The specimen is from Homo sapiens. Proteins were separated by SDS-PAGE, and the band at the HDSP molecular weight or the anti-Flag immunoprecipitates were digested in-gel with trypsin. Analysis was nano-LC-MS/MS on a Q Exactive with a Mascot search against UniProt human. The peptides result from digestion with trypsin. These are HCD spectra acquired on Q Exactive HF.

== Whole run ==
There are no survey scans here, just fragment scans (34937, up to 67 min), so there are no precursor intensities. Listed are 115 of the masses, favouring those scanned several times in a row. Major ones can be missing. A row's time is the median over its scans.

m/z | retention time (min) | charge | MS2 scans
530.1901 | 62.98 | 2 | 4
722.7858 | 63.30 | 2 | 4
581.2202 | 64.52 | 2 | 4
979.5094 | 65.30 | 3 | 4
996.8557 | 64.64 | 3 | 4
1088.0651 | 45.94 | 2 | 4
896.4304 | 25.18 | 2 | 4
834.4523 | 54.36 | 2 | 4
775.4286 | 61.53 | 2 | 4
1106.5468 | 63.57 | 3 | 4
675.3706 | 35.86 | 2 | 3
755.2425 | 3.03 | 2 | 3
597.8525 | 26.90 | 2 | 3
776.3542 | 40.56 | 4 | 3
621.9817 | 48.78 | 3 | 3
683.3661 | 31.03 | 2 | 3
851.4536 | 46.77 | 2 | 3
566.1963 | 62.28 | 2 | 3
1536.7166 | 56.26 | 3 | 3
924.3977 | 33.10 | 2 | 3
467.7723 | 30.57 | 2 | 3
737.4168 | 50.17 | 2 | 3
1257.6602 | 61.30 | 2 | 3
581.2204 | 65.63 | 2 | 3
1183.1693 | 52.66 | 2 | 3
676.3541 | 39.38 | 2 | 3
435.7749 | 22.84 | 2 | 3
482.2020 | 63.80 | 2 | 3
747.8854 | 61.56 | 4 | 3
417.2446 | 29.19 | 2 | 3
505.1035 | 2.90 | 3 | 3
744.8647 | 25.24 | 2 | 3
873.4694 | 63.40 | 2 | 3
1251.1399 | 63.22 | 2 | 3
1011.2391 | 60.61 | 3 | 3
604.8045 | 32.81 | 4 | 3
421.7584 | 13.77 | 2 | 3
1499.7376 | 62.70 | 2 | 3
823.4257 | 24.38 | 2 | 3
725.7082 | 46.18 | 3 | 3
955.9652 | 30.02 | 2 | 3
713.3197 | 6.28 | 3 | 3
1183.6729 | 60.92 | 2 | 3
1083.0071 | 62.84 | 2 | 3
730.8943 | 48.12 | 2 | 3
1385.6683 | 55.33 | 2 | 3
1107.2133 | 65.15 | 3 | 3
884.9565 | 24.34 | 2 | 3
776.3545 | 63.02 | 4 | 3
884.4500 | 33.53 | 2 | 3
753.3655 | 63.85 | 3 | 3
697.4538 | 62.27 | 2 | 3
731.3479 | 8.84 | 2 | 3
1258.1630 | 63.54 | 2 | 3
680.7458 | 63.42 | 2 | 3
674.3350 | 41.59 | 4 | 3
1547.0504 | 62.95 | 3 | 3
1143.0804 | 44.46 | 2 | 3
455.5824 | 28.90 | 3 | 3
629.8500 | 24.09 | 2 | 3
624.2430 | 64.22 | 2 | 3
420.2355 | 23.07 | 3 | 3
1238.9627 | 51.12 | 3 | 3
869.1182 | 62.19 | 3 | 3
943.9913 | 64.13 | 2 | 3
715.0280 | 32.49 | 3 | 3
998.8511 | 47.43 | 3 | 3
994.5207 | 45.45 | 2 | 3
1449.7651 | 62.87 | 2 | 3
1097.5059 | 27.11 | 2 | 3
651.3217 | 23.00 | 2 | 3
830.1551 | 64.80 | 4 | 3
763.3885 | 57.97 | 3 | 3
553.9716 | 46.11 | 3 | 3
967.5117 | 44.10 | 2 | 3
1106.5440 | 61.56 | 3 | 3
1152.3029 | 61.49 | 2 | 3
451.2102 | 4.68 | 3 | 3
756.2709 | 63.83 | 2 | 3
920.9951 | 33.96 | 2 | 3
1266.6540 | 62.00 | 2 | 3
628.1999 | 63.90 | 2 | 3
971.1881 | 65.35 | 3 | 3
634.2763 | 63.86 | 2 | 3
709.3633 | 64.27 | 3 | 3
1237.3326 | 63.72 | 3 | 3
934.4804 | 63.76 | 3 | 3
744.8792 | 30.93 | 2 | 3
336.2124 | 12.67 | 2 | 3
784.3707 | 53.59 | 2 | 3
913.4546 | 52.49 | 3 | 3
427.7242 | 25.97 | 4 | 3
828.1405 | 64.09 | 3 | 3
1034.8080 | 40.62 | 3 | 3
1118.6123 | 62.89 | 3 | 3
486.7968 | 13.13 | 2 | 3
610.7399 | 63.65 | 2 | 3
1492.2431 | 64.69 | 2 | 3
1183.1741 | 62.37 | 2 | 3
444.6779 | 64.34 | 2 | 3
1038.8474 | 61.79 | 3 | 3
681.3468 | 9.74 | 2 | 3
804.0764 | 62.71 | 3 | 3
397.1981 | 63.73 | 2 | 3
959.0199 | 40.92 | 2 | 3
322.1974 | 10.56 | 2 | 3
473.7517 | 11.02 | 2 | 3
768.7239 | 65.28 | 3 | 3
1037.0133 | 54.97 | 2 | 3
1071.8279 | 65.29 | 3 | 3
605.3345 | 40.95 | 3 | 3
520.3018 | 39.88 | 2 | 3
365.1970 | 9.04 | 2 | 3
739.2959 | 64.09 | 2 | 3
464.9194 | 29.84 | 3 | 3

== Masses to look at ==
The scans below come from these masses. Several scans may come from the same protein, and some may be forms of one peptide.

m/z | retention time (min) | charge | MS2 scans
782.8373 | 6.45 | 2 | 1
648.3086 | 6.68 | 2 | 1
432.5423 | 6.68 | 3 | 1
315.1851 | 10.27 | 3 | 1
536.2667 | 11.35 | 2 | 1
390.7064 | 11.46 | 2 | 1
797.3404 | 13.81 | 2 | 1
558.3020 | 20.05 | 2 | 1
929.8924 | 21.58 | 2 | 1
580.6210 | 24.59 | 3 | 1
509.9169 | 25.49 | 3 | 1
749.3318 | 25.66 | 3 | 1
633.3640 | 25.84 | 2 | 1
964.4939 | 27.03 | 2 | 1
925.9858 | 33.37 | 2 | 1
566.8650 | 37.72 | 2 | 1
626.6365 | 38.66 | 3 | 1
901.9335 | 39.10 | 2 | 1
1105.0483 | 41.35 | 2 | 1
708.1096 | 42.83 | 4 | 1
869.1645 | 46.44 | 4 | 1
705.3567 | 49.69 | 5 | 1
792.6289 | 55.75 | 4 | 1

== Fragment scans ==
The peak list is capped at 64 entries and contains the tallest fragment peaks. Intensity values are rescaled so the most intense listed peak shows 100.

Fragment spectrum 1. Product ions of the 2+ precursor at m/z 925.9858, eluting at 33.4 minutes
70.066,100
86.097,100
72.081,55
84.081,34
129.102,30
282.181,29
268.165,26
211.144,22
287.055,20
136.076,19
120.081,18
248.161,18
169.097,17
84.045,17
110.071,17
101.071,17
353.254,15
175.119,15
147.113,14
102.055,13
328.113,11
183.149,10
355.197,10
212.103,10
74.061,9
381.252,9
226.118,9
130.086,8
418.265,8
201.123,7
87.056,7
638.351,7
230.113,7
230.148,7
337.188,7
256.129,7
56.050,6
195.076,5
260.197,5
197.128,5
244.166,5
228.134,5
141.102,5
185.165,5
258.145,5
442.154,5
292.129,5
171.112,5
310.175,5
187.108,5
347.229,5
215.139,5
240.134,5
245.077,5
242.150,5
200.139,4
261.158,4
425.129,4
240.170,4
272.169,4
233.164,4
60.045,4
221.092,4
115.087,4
Peptide call: LPAVSSVAC(+71.04)GASVGYAVTK
Probability: 0.90
Runners-up: -
Peaks accounted for:
ion	m/z
S immonium	60.045
P immonium	70.066
V immonium	72.081
T immonium	74.061
K-NH3 immonium	84.081
L/I immonium	86.097
y1-H2O	129.102
y1-NH3	130.086
Y immonium	136.076
int. PA-CO	141.102
y1	147.113
int. PA	169.097
int. AV	171.112
a2	183.149
int. VS	187.108
int. VT	201.123
b2	211.144
int. GY	221.092
y2-H2O	230.148
int. AVS-H2O	240.134
y2	248.161
int. AVS	258.145
int. PAV	268.165
b3	282.181
int. GYA	292.129
y3	347.229
a4	353.254
int. PAVS	355.197
b4	381.252
y4	418.265
y6	638.351

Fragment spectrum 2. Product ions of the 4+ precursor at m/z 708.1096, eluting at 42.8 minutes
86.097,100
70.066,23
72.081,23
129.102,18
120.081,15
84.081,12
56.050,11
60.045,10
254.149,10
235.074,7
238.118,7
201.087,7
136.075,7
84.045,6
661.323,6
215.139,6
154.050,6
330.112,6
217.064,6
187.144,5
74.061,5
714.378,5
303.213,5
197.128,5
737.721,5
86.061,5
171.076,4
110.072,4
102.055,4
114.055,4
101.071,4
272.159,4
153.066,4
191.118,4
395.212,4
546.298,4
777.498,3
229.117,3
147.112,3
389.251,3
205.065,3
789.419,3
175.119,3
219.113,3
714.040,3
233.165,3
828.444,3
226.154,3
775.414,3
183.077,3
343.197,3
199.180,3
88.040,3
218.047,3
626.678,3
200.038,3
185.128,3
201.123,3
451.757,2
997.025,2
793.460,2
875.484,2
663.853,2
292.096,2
Peptide call: (+42.01)-ASM(+15.99)GTLAFDEYGRPFLIIKDQDRK
Probability: 0.99
Runners-up: -
Peaks accounted for:
ion	m/z
S immonium	60.045
P immonium	70.066
y1++	74.061
E-H2O immonium	84.045
K-NH3 immonium	84.081
a1	86.061
L/I immonium	86.097
D immonium	88.040
Q immonium	101.071
E immonium	102.055
b1	114.055
F immonium	120.081
y1-H2O	129.102
Y immonium	136.075
y1	147.112
b2-H2O	183.077
int. LA	185.128
int. TL-CO	187.144
int. AF-CO	191.118
int. TL-H2O	197.128
b2	201.087
int. M(+15.99)G	205.065
int. TL	215.139
int. SM(+15.99)-H2O	217.064
int. AF	219.113
int. SM(+15.99)	235.074
int. GTL-H2O	254.149
int. GTL	272.159
int. SM(+15.99)G	292.096
y2	303.213
b3-H2O	330.112
int. GTLA	343.197
y6++	395.212
y7++	451.757
y4	546.298
y15+++	626.678
y5	661.323
y17+++	714.040
y17+++ isotope	714.378
y18+++	737.721
y19+++	775.414
y6	789.419
y13++	793.460
y16++	997.025

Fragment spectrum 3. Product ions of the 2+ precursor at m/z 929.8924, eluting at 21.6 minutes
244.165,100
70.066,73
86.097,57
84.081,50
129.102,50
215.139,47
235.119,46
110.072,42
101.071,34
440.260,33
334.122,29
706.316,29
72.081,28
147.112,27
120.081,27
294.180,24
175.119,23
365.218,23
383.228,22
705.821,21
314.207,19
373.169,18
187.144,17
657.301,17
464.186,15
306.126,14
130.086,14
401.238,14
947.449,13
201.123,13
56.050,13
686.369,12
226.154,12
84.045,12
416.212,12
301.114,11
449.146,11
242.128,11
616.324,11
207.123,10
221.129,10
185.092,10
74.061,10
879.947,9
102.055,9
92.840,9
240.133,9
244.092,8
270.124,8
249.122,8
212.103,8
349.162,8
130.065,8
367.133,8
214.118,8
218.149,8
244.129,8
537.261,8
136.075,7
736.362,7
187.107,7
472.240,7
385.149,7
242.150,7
Peptide call: M(+15.99)WDPHNDPNAQGDAFK
Probability: 0.99
Runners-up: -
Peaks accounted for:
ion	m/z
P immonium	70.066
Q-NH3 immonium	84.045
K-NH3 immonium	84.081
Q immonium	101.071
H immonium	110.072
F immonium	120.081
y1-H2O	129.102
y1-NH3	130.086
y1	147.112
int. GDA	244.092
b2-CH4SO	270.124
y2	294.180
int. QGD	301.114
a2	306.126
b2	334.122
int. PHN	349.162
y3	365.218
int. HND	367.133
b3-CH4SO	385.149
b3	449.146
int. DPHN	464.186
y5	537.261
y12++	657.301
y13++	705.821
y13++ isotope	706.316
y7	736.362
y9	947.449

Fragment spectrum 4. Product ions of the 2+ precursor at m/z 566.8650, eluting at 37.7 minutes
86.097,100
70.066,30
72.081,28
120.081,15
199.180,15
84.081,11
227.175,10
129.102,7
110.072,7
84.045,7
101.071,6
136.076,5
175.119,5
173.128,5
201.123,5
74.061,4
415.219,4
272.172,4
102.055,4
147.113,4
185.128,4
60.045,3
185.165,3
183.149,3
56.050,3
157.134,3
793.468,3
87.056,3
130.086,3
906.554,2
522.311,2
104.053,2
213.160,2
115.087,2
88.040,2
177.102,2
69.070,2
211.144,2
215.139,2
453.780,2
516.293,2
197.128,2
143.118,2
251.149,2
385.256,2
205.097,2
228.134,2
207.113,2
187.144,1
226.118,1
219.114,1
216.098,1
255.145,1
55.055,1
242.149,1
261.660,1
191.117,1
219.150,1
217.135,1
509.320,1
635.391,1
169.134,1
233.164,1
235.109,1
Peptide call: LLLGTLHLPR
Probability: 0.99
Runners-up: -
Peaks accounted for:
ion	m/z
P immonium	70.066
T immonium	74.061
L/I immonium	86.097
H immonium	110.072
y1	175.119
int. LP-CO	183.149
int. TL-CO	187.144
int. TL-H2O	197.128
a2	199.180
int. LP	211.144
int. TL	215.139
b2	227.175
int. LH	251.149
y2-NH3	255.145
y2	272.172
y3	385.256
y8++	453.780
y4	522.311
y7	793.468
y8	906.554

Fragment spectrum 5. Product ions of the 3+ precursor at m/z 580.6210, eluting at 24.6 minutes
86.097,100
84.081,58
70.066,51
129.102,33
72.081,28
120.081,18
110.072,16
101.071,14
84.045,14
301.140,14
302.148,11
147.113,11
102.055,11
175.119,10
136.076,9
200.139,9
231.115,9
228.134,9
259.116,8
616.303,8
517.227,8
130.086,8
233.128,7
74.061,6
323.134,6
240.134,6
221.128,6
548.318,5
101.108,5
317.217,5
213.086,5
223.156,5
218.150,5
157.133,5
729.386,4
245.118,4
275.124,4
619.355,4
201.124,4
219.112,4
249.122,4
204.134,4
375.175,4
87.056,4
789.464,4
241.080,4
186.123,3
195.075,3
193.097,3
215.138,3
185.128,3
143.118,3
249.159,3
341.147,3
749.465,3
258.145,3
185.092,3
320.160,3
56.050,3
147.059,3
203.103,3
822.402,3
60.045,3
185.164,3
Peptide call: HHNQPYC(+71.04)GIAPYIR
Probability: 0.90
Runners-up: -
Peaks accounted for:
ion	m/z
P immonium	70.066
Q-NH3 immonium	84.045
L/I immonium	86.097
N immonium	87.056
Q immonium	101.071
H immonium	110.072
Y immonium	136.076
y1	175.119
b4++	259.116
b2	275.124
b4	517.227
y4	548.318
y5	619.355
y7	789.464

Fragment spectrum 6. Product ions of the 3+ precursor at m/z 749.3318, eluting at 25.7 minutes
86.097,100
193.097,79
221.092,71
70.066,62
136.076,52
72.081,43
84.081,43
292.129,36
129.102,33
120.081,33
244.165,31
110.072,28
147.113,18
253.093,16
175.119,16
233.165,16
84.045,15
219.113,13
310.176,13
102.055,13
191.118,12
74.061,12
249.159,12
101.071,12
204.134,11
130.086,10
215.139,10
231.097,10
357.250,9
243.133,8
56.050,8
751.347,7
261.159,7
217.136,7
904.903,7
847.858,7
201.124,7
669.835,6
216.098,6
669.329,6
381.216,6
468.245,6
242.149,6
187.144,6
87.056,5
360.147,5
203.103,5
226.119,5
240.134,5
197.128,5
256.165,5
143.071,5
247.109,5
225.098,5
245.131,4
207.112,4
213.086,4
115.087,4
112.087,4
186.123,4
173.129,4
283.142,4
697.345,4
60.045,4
Peptide call: GYAFIEYEHERDMHSAYK
Probability: 0.90
Runners-up: -
Peaks accounted for:
ion	m/z
S immonium	60.045
y1++	74.061
E-H2O immonium	84.045
K-NH3 immonium	84.081
L/I immonium	86.097
E immonium	102.055
H immonium	110.072
R-NH3 immonium	112.087
F immonium	120.081
y1-H2O	129.102
y1-NH3	130.086
Y immonium	136.076
y1	147.113
int. AF-CO	191.118
a2	193.097
int. IE-CO	215.139
int. AF	219.113
b2	221.092
int. HS	225.098
int. FI-CO	233.165
int. IE	243.133
int. FI	261.159
b3	292.129
y2	310.176
y3	381.216
y4	468.245
y13++	847.858

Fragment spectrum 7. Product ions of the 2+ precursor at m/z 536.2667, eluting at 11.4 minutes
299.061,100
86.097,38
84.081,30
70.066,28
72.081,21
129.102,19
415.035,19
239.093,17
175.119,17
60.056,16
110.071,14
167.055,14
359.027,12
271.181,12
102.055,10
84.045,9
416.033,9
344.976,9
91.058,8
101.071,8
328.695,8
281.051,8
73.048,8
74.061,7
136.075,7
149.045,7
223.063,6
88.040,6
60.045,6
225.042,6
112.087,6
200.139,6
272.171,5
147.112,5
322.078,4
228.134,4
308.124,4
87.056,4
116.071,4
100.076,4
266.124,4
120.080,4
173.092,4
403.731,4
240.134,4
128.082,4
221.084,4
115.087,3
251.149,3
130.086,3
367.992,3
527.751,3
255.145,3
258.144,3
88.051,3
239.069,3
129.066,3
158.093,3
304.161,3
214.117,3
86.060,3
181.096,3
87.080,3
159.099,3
Peptide call: unknown

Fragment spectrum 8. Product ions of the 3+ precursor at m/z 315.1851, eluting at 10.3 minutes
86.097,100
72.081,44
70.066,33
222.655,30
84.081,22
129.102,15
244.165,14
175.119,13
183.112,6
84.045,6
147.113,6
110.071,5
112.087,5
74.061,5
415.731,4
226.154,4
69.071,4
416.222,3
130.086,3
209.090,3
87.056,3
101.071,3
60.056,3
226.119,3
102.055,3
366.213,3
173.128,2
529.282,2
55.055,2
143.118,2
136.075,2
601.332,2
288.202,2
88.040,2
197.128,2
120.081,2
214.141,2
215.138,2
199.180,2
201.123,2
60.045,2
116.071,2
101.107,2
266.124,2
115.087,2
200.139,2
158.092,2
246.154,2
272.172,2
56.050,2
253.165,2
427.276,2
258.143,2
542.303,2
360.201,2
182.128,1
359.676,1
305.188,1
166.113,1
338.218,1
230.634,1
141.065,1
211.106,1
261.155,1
Peptide call: LGGGLGGTRR
Probability: 0.55
Runners-up: -
Peaks accounted for:
ion	m/z
T immonium	74.061
L/I immonium	86.097
R-NH3 immonium	112.087
a2	143.118
y1-NH3	158.092
y2++	166.113
y1	175.119
a3	200.139
y9++	415.731
y5-NH3	529.282

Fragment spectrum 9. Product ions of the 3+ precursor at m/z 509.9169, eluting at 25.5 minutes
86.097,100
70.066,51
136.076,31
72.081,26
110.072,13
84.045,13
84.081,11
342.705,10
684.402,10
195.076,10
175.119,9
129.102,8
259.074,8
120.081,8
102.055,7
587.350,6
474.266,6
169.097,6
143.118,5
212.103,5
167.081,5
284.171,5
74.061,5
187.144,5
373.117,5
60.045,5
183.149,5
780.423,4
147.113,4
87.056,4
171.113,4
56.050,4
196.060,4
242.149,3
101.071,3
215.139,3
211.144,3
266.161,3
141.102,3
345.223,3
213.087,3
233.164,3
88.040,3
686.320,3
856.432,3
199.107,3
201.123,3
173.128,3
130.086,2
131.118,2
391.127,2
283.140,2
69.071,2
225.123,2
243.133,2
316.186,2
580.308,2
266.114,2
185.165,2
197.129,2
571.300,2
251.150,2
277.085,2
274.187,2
Peptide call: EM(+15.99)NPALGIDC(+71.04)LHK
Probability: 0.99
Runners-up: -
Peaks accounted for:
ion	m/z
P immonium	70.066
y1++	74.061
E-H2O immonium	84.045
K-NH3 immonium	84.081
L/I immonium	86.097
N immonium	87.056
D immonium	88.040
a1	102.055
H immonium	110.072
y1-H2O	129.102
y1-NH3	130.086
int. PA-CO	141.102
int. LG-CO	143.118
y1	147.113
int. PA	169.097
int. LG	171.113
int. NP	212.103
b2-CH4SO	213.087
int. ALG	242.149
int. LH	251.150
b2-H2O	259.074
y2-H2O	266.161
b2	277.085
int. NPA	283.140
y2	284.171
b3-H2O	373.117
b3	391.127
y4	571.300
y7	856.432
Another precursor seems to contribute: GDYPLEAVR/2 at m/z 510.26, with y1 175.119, y2 274.187, y3 345.223, y4 474.266, y5 587.350, y6 684.402

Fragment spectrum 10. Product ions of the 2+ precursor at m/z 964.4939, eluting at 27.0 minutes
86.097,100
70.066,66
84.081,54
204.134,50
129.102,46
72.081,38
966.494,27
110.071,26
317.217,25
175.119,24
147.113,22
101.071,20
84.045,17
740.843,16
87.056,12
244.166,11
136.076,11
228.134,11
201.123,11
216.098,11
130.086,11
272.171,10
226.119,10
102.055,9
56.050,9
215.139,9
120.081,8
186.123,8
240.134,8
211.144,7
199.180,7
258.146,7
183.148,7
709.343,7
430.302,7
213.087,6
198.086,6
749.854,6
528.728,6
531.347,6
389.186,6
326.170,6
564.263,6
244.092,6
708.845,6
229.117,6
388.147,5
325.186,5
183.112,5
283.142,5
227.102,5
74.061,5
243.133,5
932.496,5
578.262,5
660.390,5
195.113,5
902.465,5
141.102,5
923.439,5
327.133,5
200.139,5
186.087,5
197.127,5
Peptide call: GTNDM(+15.99)KQQHVIETLIGK
Probability: 0.99
Runners-up: -
Peaks accounted for:
ion	m/z
V immonium	72.081
T immonium	74.061
E-H2O immonium	84.045
K-NH3 immonium	84.081
L/I immonium	86.097
N immonium	87.056
Q immonium	101.071
E immonium	102.055
H immonium	110.071
y1-H2O	129.102
y1-NH3	130.086
y1	147.113
y2-H2O	186.123
y2	204.134
y3	317.217
b4	388.147
y4	430.302
b9++	528.728
y5	531.347
b10++	578.262
y6	660.390
b13-H2O++	740.843
b13++	749.854
precursor-CH4SO++	932.496

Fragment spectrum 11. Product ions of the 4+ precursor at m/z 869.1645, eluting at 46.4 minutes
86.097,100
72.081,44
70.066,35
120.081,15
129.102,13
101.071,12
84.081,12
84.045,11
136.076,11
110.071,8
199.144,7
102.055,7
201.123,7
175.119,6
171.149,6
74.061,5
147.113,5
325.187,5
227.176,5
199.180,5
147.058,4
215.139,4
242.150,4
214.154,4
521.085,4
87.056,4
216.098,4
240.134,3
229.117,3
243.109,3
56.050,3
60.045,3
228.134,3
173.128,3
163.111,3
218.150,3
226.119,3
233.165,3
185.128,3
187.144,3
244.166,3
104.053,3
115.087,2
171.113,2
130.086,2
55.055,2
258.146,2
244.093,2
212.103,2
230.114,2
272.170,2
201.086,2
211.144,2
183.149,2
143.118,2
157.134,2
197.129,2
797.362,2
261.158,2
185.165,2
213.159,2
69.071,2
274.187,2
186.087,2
Peptide call: none found

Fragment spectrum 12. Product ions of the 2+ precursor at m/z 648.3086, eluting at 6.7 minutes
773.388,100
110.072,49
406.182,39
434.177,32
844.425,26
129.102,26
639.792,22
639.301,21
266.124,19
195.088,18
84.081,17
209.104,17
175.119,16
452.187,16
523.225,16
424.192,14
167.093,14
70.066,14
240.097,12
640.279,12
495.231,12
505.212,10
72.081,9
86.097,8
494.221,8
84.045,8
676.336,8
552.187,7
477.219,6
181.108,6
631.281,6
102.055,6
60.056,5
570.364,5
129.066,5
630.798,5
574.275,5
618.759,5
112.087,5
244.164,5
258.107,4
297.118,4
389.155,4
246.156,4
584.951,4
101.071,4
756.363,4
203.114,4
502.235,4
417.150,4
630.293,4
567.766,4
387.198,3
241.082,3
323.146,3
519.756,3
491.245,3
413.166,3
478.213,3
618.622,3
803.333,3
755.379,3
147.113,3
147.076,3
Peptide call: EQGHAPGGTSQAR
Probability: 0.99
Runners-up: -
Peaks accounted for:
ion	m/z
P immonium	70.066
E-H2O immonium	84.045
Q immonium	101.071
a1	102.055
H immonium	110.072
R-NH3 immonium	112.087
int. GH-CO	167.093
y1	175.119
int. HA-CO	181.108
int. GH	195.088
int. HA	209.104
b2-H2O	240.097
b2-NH3	241.082
y2	246.156
b2	258.107
int. GHA	266.124
b3-H2O	297.118
int. QGH	323.146
y8++	387.198
a4	424.192
b4-H2O	434.177
b4	452.187
y10++	491.245
a5	495.231
b5-H2O	505.212
y11++	519.756
b5	523.225
precursor-H2O++	639.301
precursor-NH3++	639.792
y7	676.336
y8-H2O	755.379
y8-NH3	756.363
y8	773.388
y9	844.425

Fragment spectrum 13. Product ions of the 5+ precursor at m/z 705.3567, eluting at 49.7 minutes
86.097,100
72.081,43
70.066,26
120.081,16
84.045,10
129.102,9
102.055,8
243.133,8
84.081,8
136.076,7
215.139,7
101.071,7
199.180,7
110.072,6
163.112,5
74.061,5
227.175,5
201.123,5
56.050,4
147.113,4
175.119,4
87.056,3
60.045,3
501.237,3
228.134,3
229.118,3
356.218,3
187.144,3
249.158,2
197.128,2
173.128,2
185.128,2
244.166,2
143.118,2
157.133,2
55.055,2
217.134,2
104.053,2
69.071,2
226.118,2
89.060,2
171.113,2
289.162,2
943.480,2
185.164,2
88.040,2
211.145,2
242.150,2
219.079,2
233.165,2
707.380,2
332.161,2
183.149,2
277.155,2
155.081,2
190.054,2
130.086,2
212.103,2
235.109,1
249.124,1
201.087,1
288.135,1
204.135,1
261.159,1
Peptide call: not identified

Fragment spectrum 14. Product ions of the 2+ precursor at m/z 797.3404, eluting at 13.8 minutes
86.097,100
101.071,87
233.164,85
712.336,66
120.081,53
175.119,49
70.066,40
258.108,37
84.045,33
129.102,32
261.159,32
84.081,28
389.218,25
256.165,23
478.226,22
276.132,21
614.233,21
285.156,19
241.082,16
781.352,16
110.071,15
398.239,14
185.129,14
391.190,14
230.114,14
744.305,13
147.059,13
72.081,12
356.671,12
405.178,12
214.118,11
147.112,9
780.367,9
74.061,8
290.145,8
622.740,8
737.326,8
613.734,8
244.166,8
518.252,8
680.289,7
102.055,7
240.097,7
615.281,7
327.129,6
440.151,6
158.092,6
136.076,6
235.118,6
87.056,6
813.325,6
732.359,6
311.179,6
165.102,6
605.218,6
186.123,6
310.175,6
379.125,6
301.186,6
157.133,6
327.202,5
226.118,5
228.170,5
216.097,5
Peptide call: unknown

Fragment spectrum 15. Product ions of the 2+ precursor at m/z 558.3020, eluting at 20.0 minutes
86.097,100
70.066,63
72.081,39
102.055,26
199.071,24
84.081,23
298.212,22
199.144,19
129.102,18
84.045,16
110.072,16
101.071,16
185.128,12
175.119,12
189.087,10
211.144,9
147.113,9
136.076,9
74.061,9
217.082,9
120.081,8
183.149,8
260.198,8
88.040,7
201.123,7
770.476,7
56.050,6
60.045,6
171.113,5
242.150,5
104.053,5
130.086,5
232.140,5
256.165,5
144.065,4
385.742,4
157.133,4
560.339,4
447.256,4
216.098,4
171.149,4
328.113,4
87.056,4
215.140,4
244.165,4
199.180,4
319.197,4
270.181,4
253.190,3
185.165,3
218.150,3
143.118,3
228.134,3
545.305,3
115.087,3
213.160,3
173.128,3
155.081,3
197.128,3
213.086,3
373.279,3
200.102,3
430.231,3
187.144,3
Peptide call: DTEPLIQTAK
Probability: 0.95
Runners-up: -
Peaks accounted for:
ion	m/z
P immonium	70.066
T immonium	74.061
E-H2O immonium	84.045
K-NH3 immonium	84.081
L/I immonium	86.097
a1	88.040
Q immonium	101.071
E immonium	102.055
y1-H2O	129.102
y1-NH3	130.086
y1	147.113
int. PL-CO	183.149
a2	189.087
b2-H2O	199.071
y2-NH3	201.123
int. PL	211.144
b2	217.082
y2	218.150
int. IQ	242.150
y3	319.197
b3-H2O	328.113
y7++	385.742
y4-NH3	430.231
y4	447.256
y5	560.339
y7	770.476

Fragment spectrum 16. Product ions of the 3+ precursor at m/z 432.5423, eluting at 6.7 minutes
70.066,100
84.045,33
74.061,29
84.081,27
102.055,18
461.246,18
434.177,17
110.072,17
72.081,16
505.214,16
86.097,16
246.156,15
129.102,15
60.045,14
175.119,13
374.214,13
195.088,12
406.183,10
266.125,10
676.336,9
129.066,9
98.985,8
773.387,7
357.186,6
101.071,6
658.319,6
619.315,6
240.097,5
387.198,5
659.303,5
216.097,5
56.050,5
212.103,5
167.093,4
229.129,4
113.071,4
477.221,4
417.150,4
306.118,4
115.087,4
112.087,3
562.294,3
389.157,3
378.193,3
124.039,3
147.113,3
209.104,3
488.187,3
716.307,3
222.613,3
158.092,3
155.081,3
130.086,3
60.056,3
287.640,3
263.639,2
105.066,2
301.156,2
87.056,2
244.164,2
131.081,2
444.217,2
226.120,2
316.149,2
Same neutral mass as scan 12, at another charge and at about the same time. The peaks in common include that scan's y1, y2, y7, y8 and y8++.
Peptide call: EQGHAPGGTSQAR
Probability: 0.99
Runners-up: -
Peaks accounted for:
ion	m/z
S immonium	60.045
P immonium	70.066
T immonium	74.061
E-H2O immonium	84.045
Q immonium	101.071
a1	102.055
H immonium	110.072
R-NH3 immonium	112.087
int. PG	155.081
y1-NH3	158.092
int. GH-CO	167.093
y1	175.119
int. GH	195.088
int. HA	209.104
int. PGG	212.103
int. SQ	216.097
y4-NH3++	222.613
int. APG	226.120
y2-NH3	229.129
b2-H2O	240.097
y2	246.156
int. GHA	266.125
y6-H2O++	301.156
y3-NH3	357.186
y3	374.214
y8-H2O++	378.193
y8++	387.198
b4-H2O	434.177
y4-NH3	444.217
y4	461.246
b5-H2O	505.214
y5	562.294
y6	619.315
y7-H2O	658.319
y7	676.336
b8-H2O	716.307
y8	773.387

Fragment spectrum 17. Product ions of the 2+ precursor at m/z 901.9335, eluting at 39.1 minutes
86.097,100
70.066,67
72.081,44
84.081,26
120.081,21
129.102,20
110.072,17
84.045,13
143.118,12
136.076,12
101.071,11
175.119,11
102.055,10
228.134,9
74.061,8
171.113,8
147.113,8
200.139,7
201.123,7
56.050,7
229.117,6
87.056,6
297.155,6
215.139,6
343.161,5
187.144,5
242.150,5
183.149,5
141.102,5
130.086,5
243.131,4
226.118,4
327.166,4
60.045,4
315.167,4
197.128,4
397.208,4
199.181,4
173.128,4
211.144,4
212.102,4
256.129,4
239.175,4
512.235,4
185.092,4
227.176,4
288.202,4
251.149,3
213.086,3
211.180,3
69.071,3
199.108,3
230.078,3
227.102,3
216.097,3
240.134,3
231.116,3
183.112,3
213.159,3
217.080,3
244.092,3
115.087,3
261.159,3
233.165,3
Peptide call: AVGDGILC(+71.04)NTYIDSYK
Probability: 0.90
Runners-up: -
Peaks accounted for:
ion	m/z
S immonium	60.045
V immonium	72.081
T immonium	74.061
K-NH3 immonium	84.081
L/I immonium	86.097
N immonium	87.056
y1-H2O	129.102
y1-NH3	130.086
Y immonium	136.076
a2	143.118
y1	147.113
b2	171.113
a3	200.139
b3	228.134
int. GDG	230.078
a4	315.167
b4	343.161
y3	397.208
y4	512.235

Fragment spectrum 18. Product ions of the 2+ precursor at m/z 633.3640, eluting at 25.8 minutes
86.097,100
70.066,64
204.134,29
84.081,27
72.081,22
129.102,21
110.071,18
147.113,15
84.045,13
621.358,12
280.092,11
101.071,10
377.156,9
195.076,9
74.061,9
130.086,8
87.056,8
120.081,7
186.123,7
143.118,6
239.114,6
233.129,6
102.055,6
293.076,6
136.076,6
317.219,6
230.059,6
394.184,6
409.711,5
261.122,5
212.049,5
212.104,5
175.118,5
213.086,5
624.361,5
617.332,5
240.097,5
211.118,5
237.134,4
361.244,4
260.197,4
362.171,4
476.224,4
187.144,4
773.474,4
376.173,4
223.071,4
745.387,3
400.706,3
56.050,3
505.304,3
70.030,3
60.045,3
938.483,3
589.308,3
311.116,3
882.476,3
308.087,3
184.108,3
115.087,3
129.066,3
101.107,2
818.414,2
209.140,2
Against scan 10, the neutral mass is about 662.26 Da lighter. Shared peaks include that scan's y1, y2 and y3.
Peptide call: QQHVIETLIGK
Probability: 0.99
Runners-up: -
Peaks accounted for:
ion	m/z
V immonium	72.081
T immonium	74.061
E-H2O immonium	84.045
K-NH3 immonium	84.081
L/I immonium	86.097
a1	101.071
K immonium	101.107
E immonium	102.055
H immonium	110.071
y1-H2O	129.102
y1-NH3	130.086
y1	147.113
y2-H2O	186.123
y2	204.134
int. HV-CO	209.140
int. HV	237.134
b2-H2O	239.114
b2-NH3	240.097
y3	317.219
b3-H2O	376.173
b3-NH3	377.156
b3	394.184
b7-H2O++	409.711
b4-NH3	476.224
y9++	505.304
b5-NH3	589.308
precursor-H2O++	624.361
y7	773.474
b7-H2O	818.414

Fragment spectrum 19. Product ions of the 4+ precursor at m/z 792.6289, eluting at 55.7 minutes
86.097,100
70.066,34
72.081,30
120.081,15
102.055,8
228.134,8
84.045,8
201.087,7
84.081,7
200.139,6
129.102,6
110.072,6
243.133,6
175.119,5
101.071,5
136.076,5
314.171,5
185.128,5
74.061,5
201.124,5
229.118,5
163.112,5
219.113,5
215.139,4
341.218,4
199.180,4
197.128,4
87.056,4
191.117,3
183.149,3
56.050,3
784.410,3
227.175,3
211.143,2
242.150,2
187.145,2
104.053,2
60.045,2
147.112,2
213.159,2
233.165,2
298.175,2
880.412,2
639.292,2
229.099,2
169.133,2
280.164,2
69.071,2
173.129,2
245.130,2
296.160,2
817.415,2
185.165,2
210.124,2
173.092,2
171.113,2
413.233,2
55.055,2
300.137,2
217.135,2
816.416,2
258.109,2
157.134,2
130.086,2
Peptide call: AFADALEVIPMALSENSGM(+15.99)NPIQTM(+15.99)TEVR
Probability: 0.35
Runners-up: AFADALEVIPM(+15.99)ALSENSGMNPIQTM(+15.99)TEVR (0.25)
Peaks accounted for under the best match:
ion	m/z
S immonium	60.045
P immonium	70.066
V immonium	72.081
T immonium	74.061
E-H2O immonium	84.045
L/I immonium	86.097
N immonium	87.056
Q immonium	101.071
E immonium	102.055
M immonium	104.053
F immonium	120.081
int. AL-CO	157.134
int. LS-CO	173.129
y1	175.119
int. IP-CO	183.149
int. AL	185.128
int. VI-CO	185.165
a2	191.117
int. LS	201.124
int. IP	211.143
int. VI	213.159
int. LE-CO	215.139
b2	219.113
int. PM	229.099
int. EV	229.118
int. IQ	242.150
int. LE	243.133
int. ADA	258.109
int. ALE-H2O	296.160
int. PMA	300.137
int. ALE	314.171
y7-CH4SO	816.416
b8	817.415
y7	880.412

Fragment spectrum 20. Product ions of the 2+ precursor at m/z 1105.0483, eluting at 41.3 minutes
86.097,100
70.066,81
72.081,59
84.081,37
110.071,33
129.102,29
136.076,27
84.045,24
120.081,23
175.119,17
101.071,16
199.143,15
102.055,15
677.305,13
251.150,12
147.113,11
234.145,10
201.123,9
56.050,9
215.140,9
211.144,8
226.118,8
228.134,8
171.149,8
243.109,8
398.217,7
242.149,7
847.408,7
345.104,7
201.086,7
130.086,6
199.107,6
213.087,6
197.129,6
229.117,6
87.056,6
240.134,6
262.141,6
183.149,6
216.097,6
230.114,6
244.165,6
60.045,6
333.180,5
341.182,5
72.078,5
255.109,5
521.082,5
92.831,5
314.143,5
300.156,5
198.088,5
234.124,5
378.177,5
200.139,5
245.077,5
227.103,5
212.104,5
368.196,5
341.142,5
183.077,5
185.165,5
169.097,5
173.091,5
Peptide call: VVYGGGAAEISC(+71.04)ALAVSQEADK
Probability: 0.90
Runners-up: -
Peaks accounted for:
ion	m/z
S immonium	60.045
V immonium	72.081
E-H2O immonium	84.045
K-NH3 immonium	84.081
L/I immonium	86.097
Q immonium	101.071
E immonium	102.055
y1-H2O	129.102
y1-NH3	130.086
Y immonium	136.076
y1	147.113
a2	171.149
b2	199.143
int. GGGA	243.109
y2	262.141
y3	333.180
y6	677.305
y8	847.408

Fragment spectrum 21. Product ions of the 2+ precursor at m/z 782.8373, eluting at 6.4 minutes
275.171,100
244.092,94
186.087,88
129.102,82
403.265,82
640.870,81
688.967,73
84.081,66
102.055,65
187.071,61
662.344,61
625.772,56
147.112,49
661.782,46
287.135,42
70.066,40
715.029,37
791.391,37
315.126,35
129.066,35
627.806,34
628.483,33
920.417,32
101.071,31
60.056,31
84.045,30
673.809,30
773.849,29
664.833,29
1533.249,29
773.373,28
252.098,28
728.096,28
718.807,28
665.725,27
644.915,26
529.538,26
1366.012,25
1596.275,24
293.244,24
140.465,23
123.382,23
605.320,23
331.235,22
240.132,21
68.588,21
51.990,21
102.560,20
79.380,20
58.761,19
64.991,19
Peptide call: AGGEGGSEEEGSDKGAK
Probability: 0.99
Runners-up: -
Peaks accounted for:
ion	m/z
E-H2O immonium	84.045
K-NH3 immonium	84.081
a2	101.071
E immonium	102.055
b2	129.066
y1-H2O	129.102
y1	147.112
b3	186.087
int. GGE	244.092
y3	275.171
a4	287.135
b4	315.126
y4	403.265
y6	605.320
y13++	625.772
y7	662.344
y15++	718.807
y8-H2O	773.373
precursor-H2O++	773.849
y8	791.391
y9	920.417

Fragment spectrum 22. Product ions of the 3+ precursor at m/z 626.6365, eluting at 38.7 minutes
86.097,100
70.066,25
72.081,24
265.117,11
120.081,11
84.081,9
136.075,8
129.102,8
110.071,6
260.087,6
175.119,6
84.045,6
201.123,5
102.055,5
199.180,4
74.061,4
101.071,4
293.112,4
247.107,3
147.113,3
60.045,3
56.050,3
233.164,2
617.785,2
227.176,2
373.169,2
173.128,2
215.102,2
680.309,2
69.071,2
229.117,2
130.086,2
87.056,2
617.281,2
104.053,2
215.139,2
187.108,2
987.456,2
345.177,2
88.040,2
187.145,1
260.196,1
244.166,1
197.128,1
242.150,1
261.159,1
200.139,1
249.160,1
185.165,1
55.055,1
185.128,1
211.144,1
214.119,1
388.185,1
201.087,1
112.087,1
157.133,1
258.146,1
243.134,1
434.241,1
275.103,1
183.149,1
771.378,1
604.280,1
Peptide call: EYLLSGDISEAEHC(+71.04)LK
Probability: 0.90
Runners-up: -
Peaks accounted for:
ion	m/z
S immonium	60.045
y1++	74.061
E-H2O immonium	84.045
K-NH3 immonium	84.081
L/I immonium	86.097
D immonium	88.040
a1	102.055
H immonium	110.071
y1-H2O	129.102
y1-NH3	130.086
Y immonium	136.075
y1	147.113
int. LS-CO	173.128
int. LL-CO	199.180
int. EA	201.087
int. LS	201.123
int. LL	227.176
int. DI	229.117
int. LSG	258.146
int. SGD	260.087
y2	260.196
a2	265.117
b2-H2O	275.103
b2	293.112
int. LSGD	373.169
b3-H2O	388.185
y3	434.241
y12++	680.309
y6	771.378
y8	987.456

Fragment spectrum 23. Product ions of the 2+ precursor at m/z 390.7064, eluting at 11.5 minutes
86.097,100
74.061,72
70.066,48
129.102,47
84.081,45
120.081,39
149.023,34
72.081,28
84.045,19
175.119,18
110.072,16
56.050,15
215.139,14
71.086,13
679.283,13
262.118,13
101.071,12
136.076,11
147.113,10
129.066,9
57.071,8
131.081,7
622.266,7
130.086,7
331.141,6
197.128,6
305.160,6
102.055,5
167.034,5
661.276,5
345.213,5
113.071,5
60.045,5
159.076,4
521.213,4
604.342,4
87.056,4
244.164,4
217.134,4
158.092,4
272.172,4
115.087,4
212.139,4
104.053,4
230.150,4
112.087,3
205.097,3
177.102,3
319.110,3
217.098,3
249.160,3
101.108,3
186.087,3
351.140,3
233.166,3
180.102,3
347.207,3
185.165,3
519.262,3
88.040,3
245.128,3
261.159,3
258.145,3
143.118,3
Peptide call: no confident match

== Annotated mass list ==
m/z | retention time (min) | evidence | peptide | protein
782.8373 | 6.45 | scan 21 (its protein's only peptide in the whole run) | AGGEGGSEEEGSDKGAK | NEFM (rests on one peptide)
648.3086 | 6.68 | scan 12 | EQGHAPGGTSQAR | IGF2BP2
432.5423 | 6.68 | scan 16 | EQGHAPGGTSQAR | IGF2BP2
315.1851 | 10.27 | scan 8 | LGGGLGGTRR (uncertain) | SNRNP70, if the peptide is right
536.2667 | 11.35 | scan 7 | unassigned | -
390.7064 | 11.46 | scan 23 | unassigned | -
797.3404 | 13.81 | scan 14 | unassigned | -
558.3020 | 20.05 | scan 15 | DTEPLIQTAK | CCT5
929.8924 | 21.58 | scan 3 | M(+15.99)WDPHNDPNAQGDAFK | SNRNP70
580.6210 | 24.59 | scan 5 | HHNQPYC(+71.04)GIAPYIR | SNRNP70
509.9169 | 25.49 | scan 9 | EM(+15.99)NPALGIDC(+71.04)LHK | CCT5
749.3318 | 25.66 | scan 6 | GYAFIEYEHERDMHSAYK | SNRNP70
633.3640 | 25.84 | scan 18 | QQHVIETLIGK | CCT5
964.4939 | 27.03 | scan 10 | GTNDM(+15.99)KQQHVIETLIGK | CCT5
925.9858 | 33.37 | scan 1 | LPAVSSVAC(+71.04)GASVGYAVTK | RCC1
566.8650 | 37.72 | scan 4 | LLLGTLHLPR | NELFA
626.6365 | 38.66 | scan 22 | EYLLSGDISEAEHC(+71.04)LK | PDCD4
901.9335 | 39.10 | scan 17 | AVGDGILC(+71.04)NTYIDSYK | PDCD4
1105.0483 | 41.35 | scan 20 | VVYGGGAAEISC(+71.04)ALAVSQEADK | CCT5
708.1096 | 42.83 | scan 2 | (+42.01)-ASM(+15.99)GTLAFDEYGRPFLIIKDQDRK | CCT5
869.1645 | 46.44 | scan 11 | unassigned | -
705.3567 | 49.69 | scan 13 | unassigned | -
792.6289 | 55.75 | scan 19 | AFADALEVIPMALSENSGM(+15.99)NPIQTM(+15.99)TEVR (only a guess) | CCT5, if the peptide is right

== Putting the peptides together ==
- Scans 2, 9, 10, 15, 18 and 20: 6 peptides of T-complex protein 1 subunit epsilon (CCT5, P48643). These scans cover residues 2-25, 161-170, 418-439 and 484-513 of its 541 residues. Scan 19 may belong here too.
- Scans 3, 5 and 6: 3 peptides of U1 small nuclear ribonucleoprotein 70 kDa (SNRNP70, P08621). These scans cover residues 33-46, 88-103 and 145-162 of its 437 residues. Scan 8 may belong here too.
- Scans 17 and 22: 2 peptides of Programmed cell death protein 4 (PDCD4, Q53EL6). These scans cover residues 268-283 and 337-352 of its 469 residues.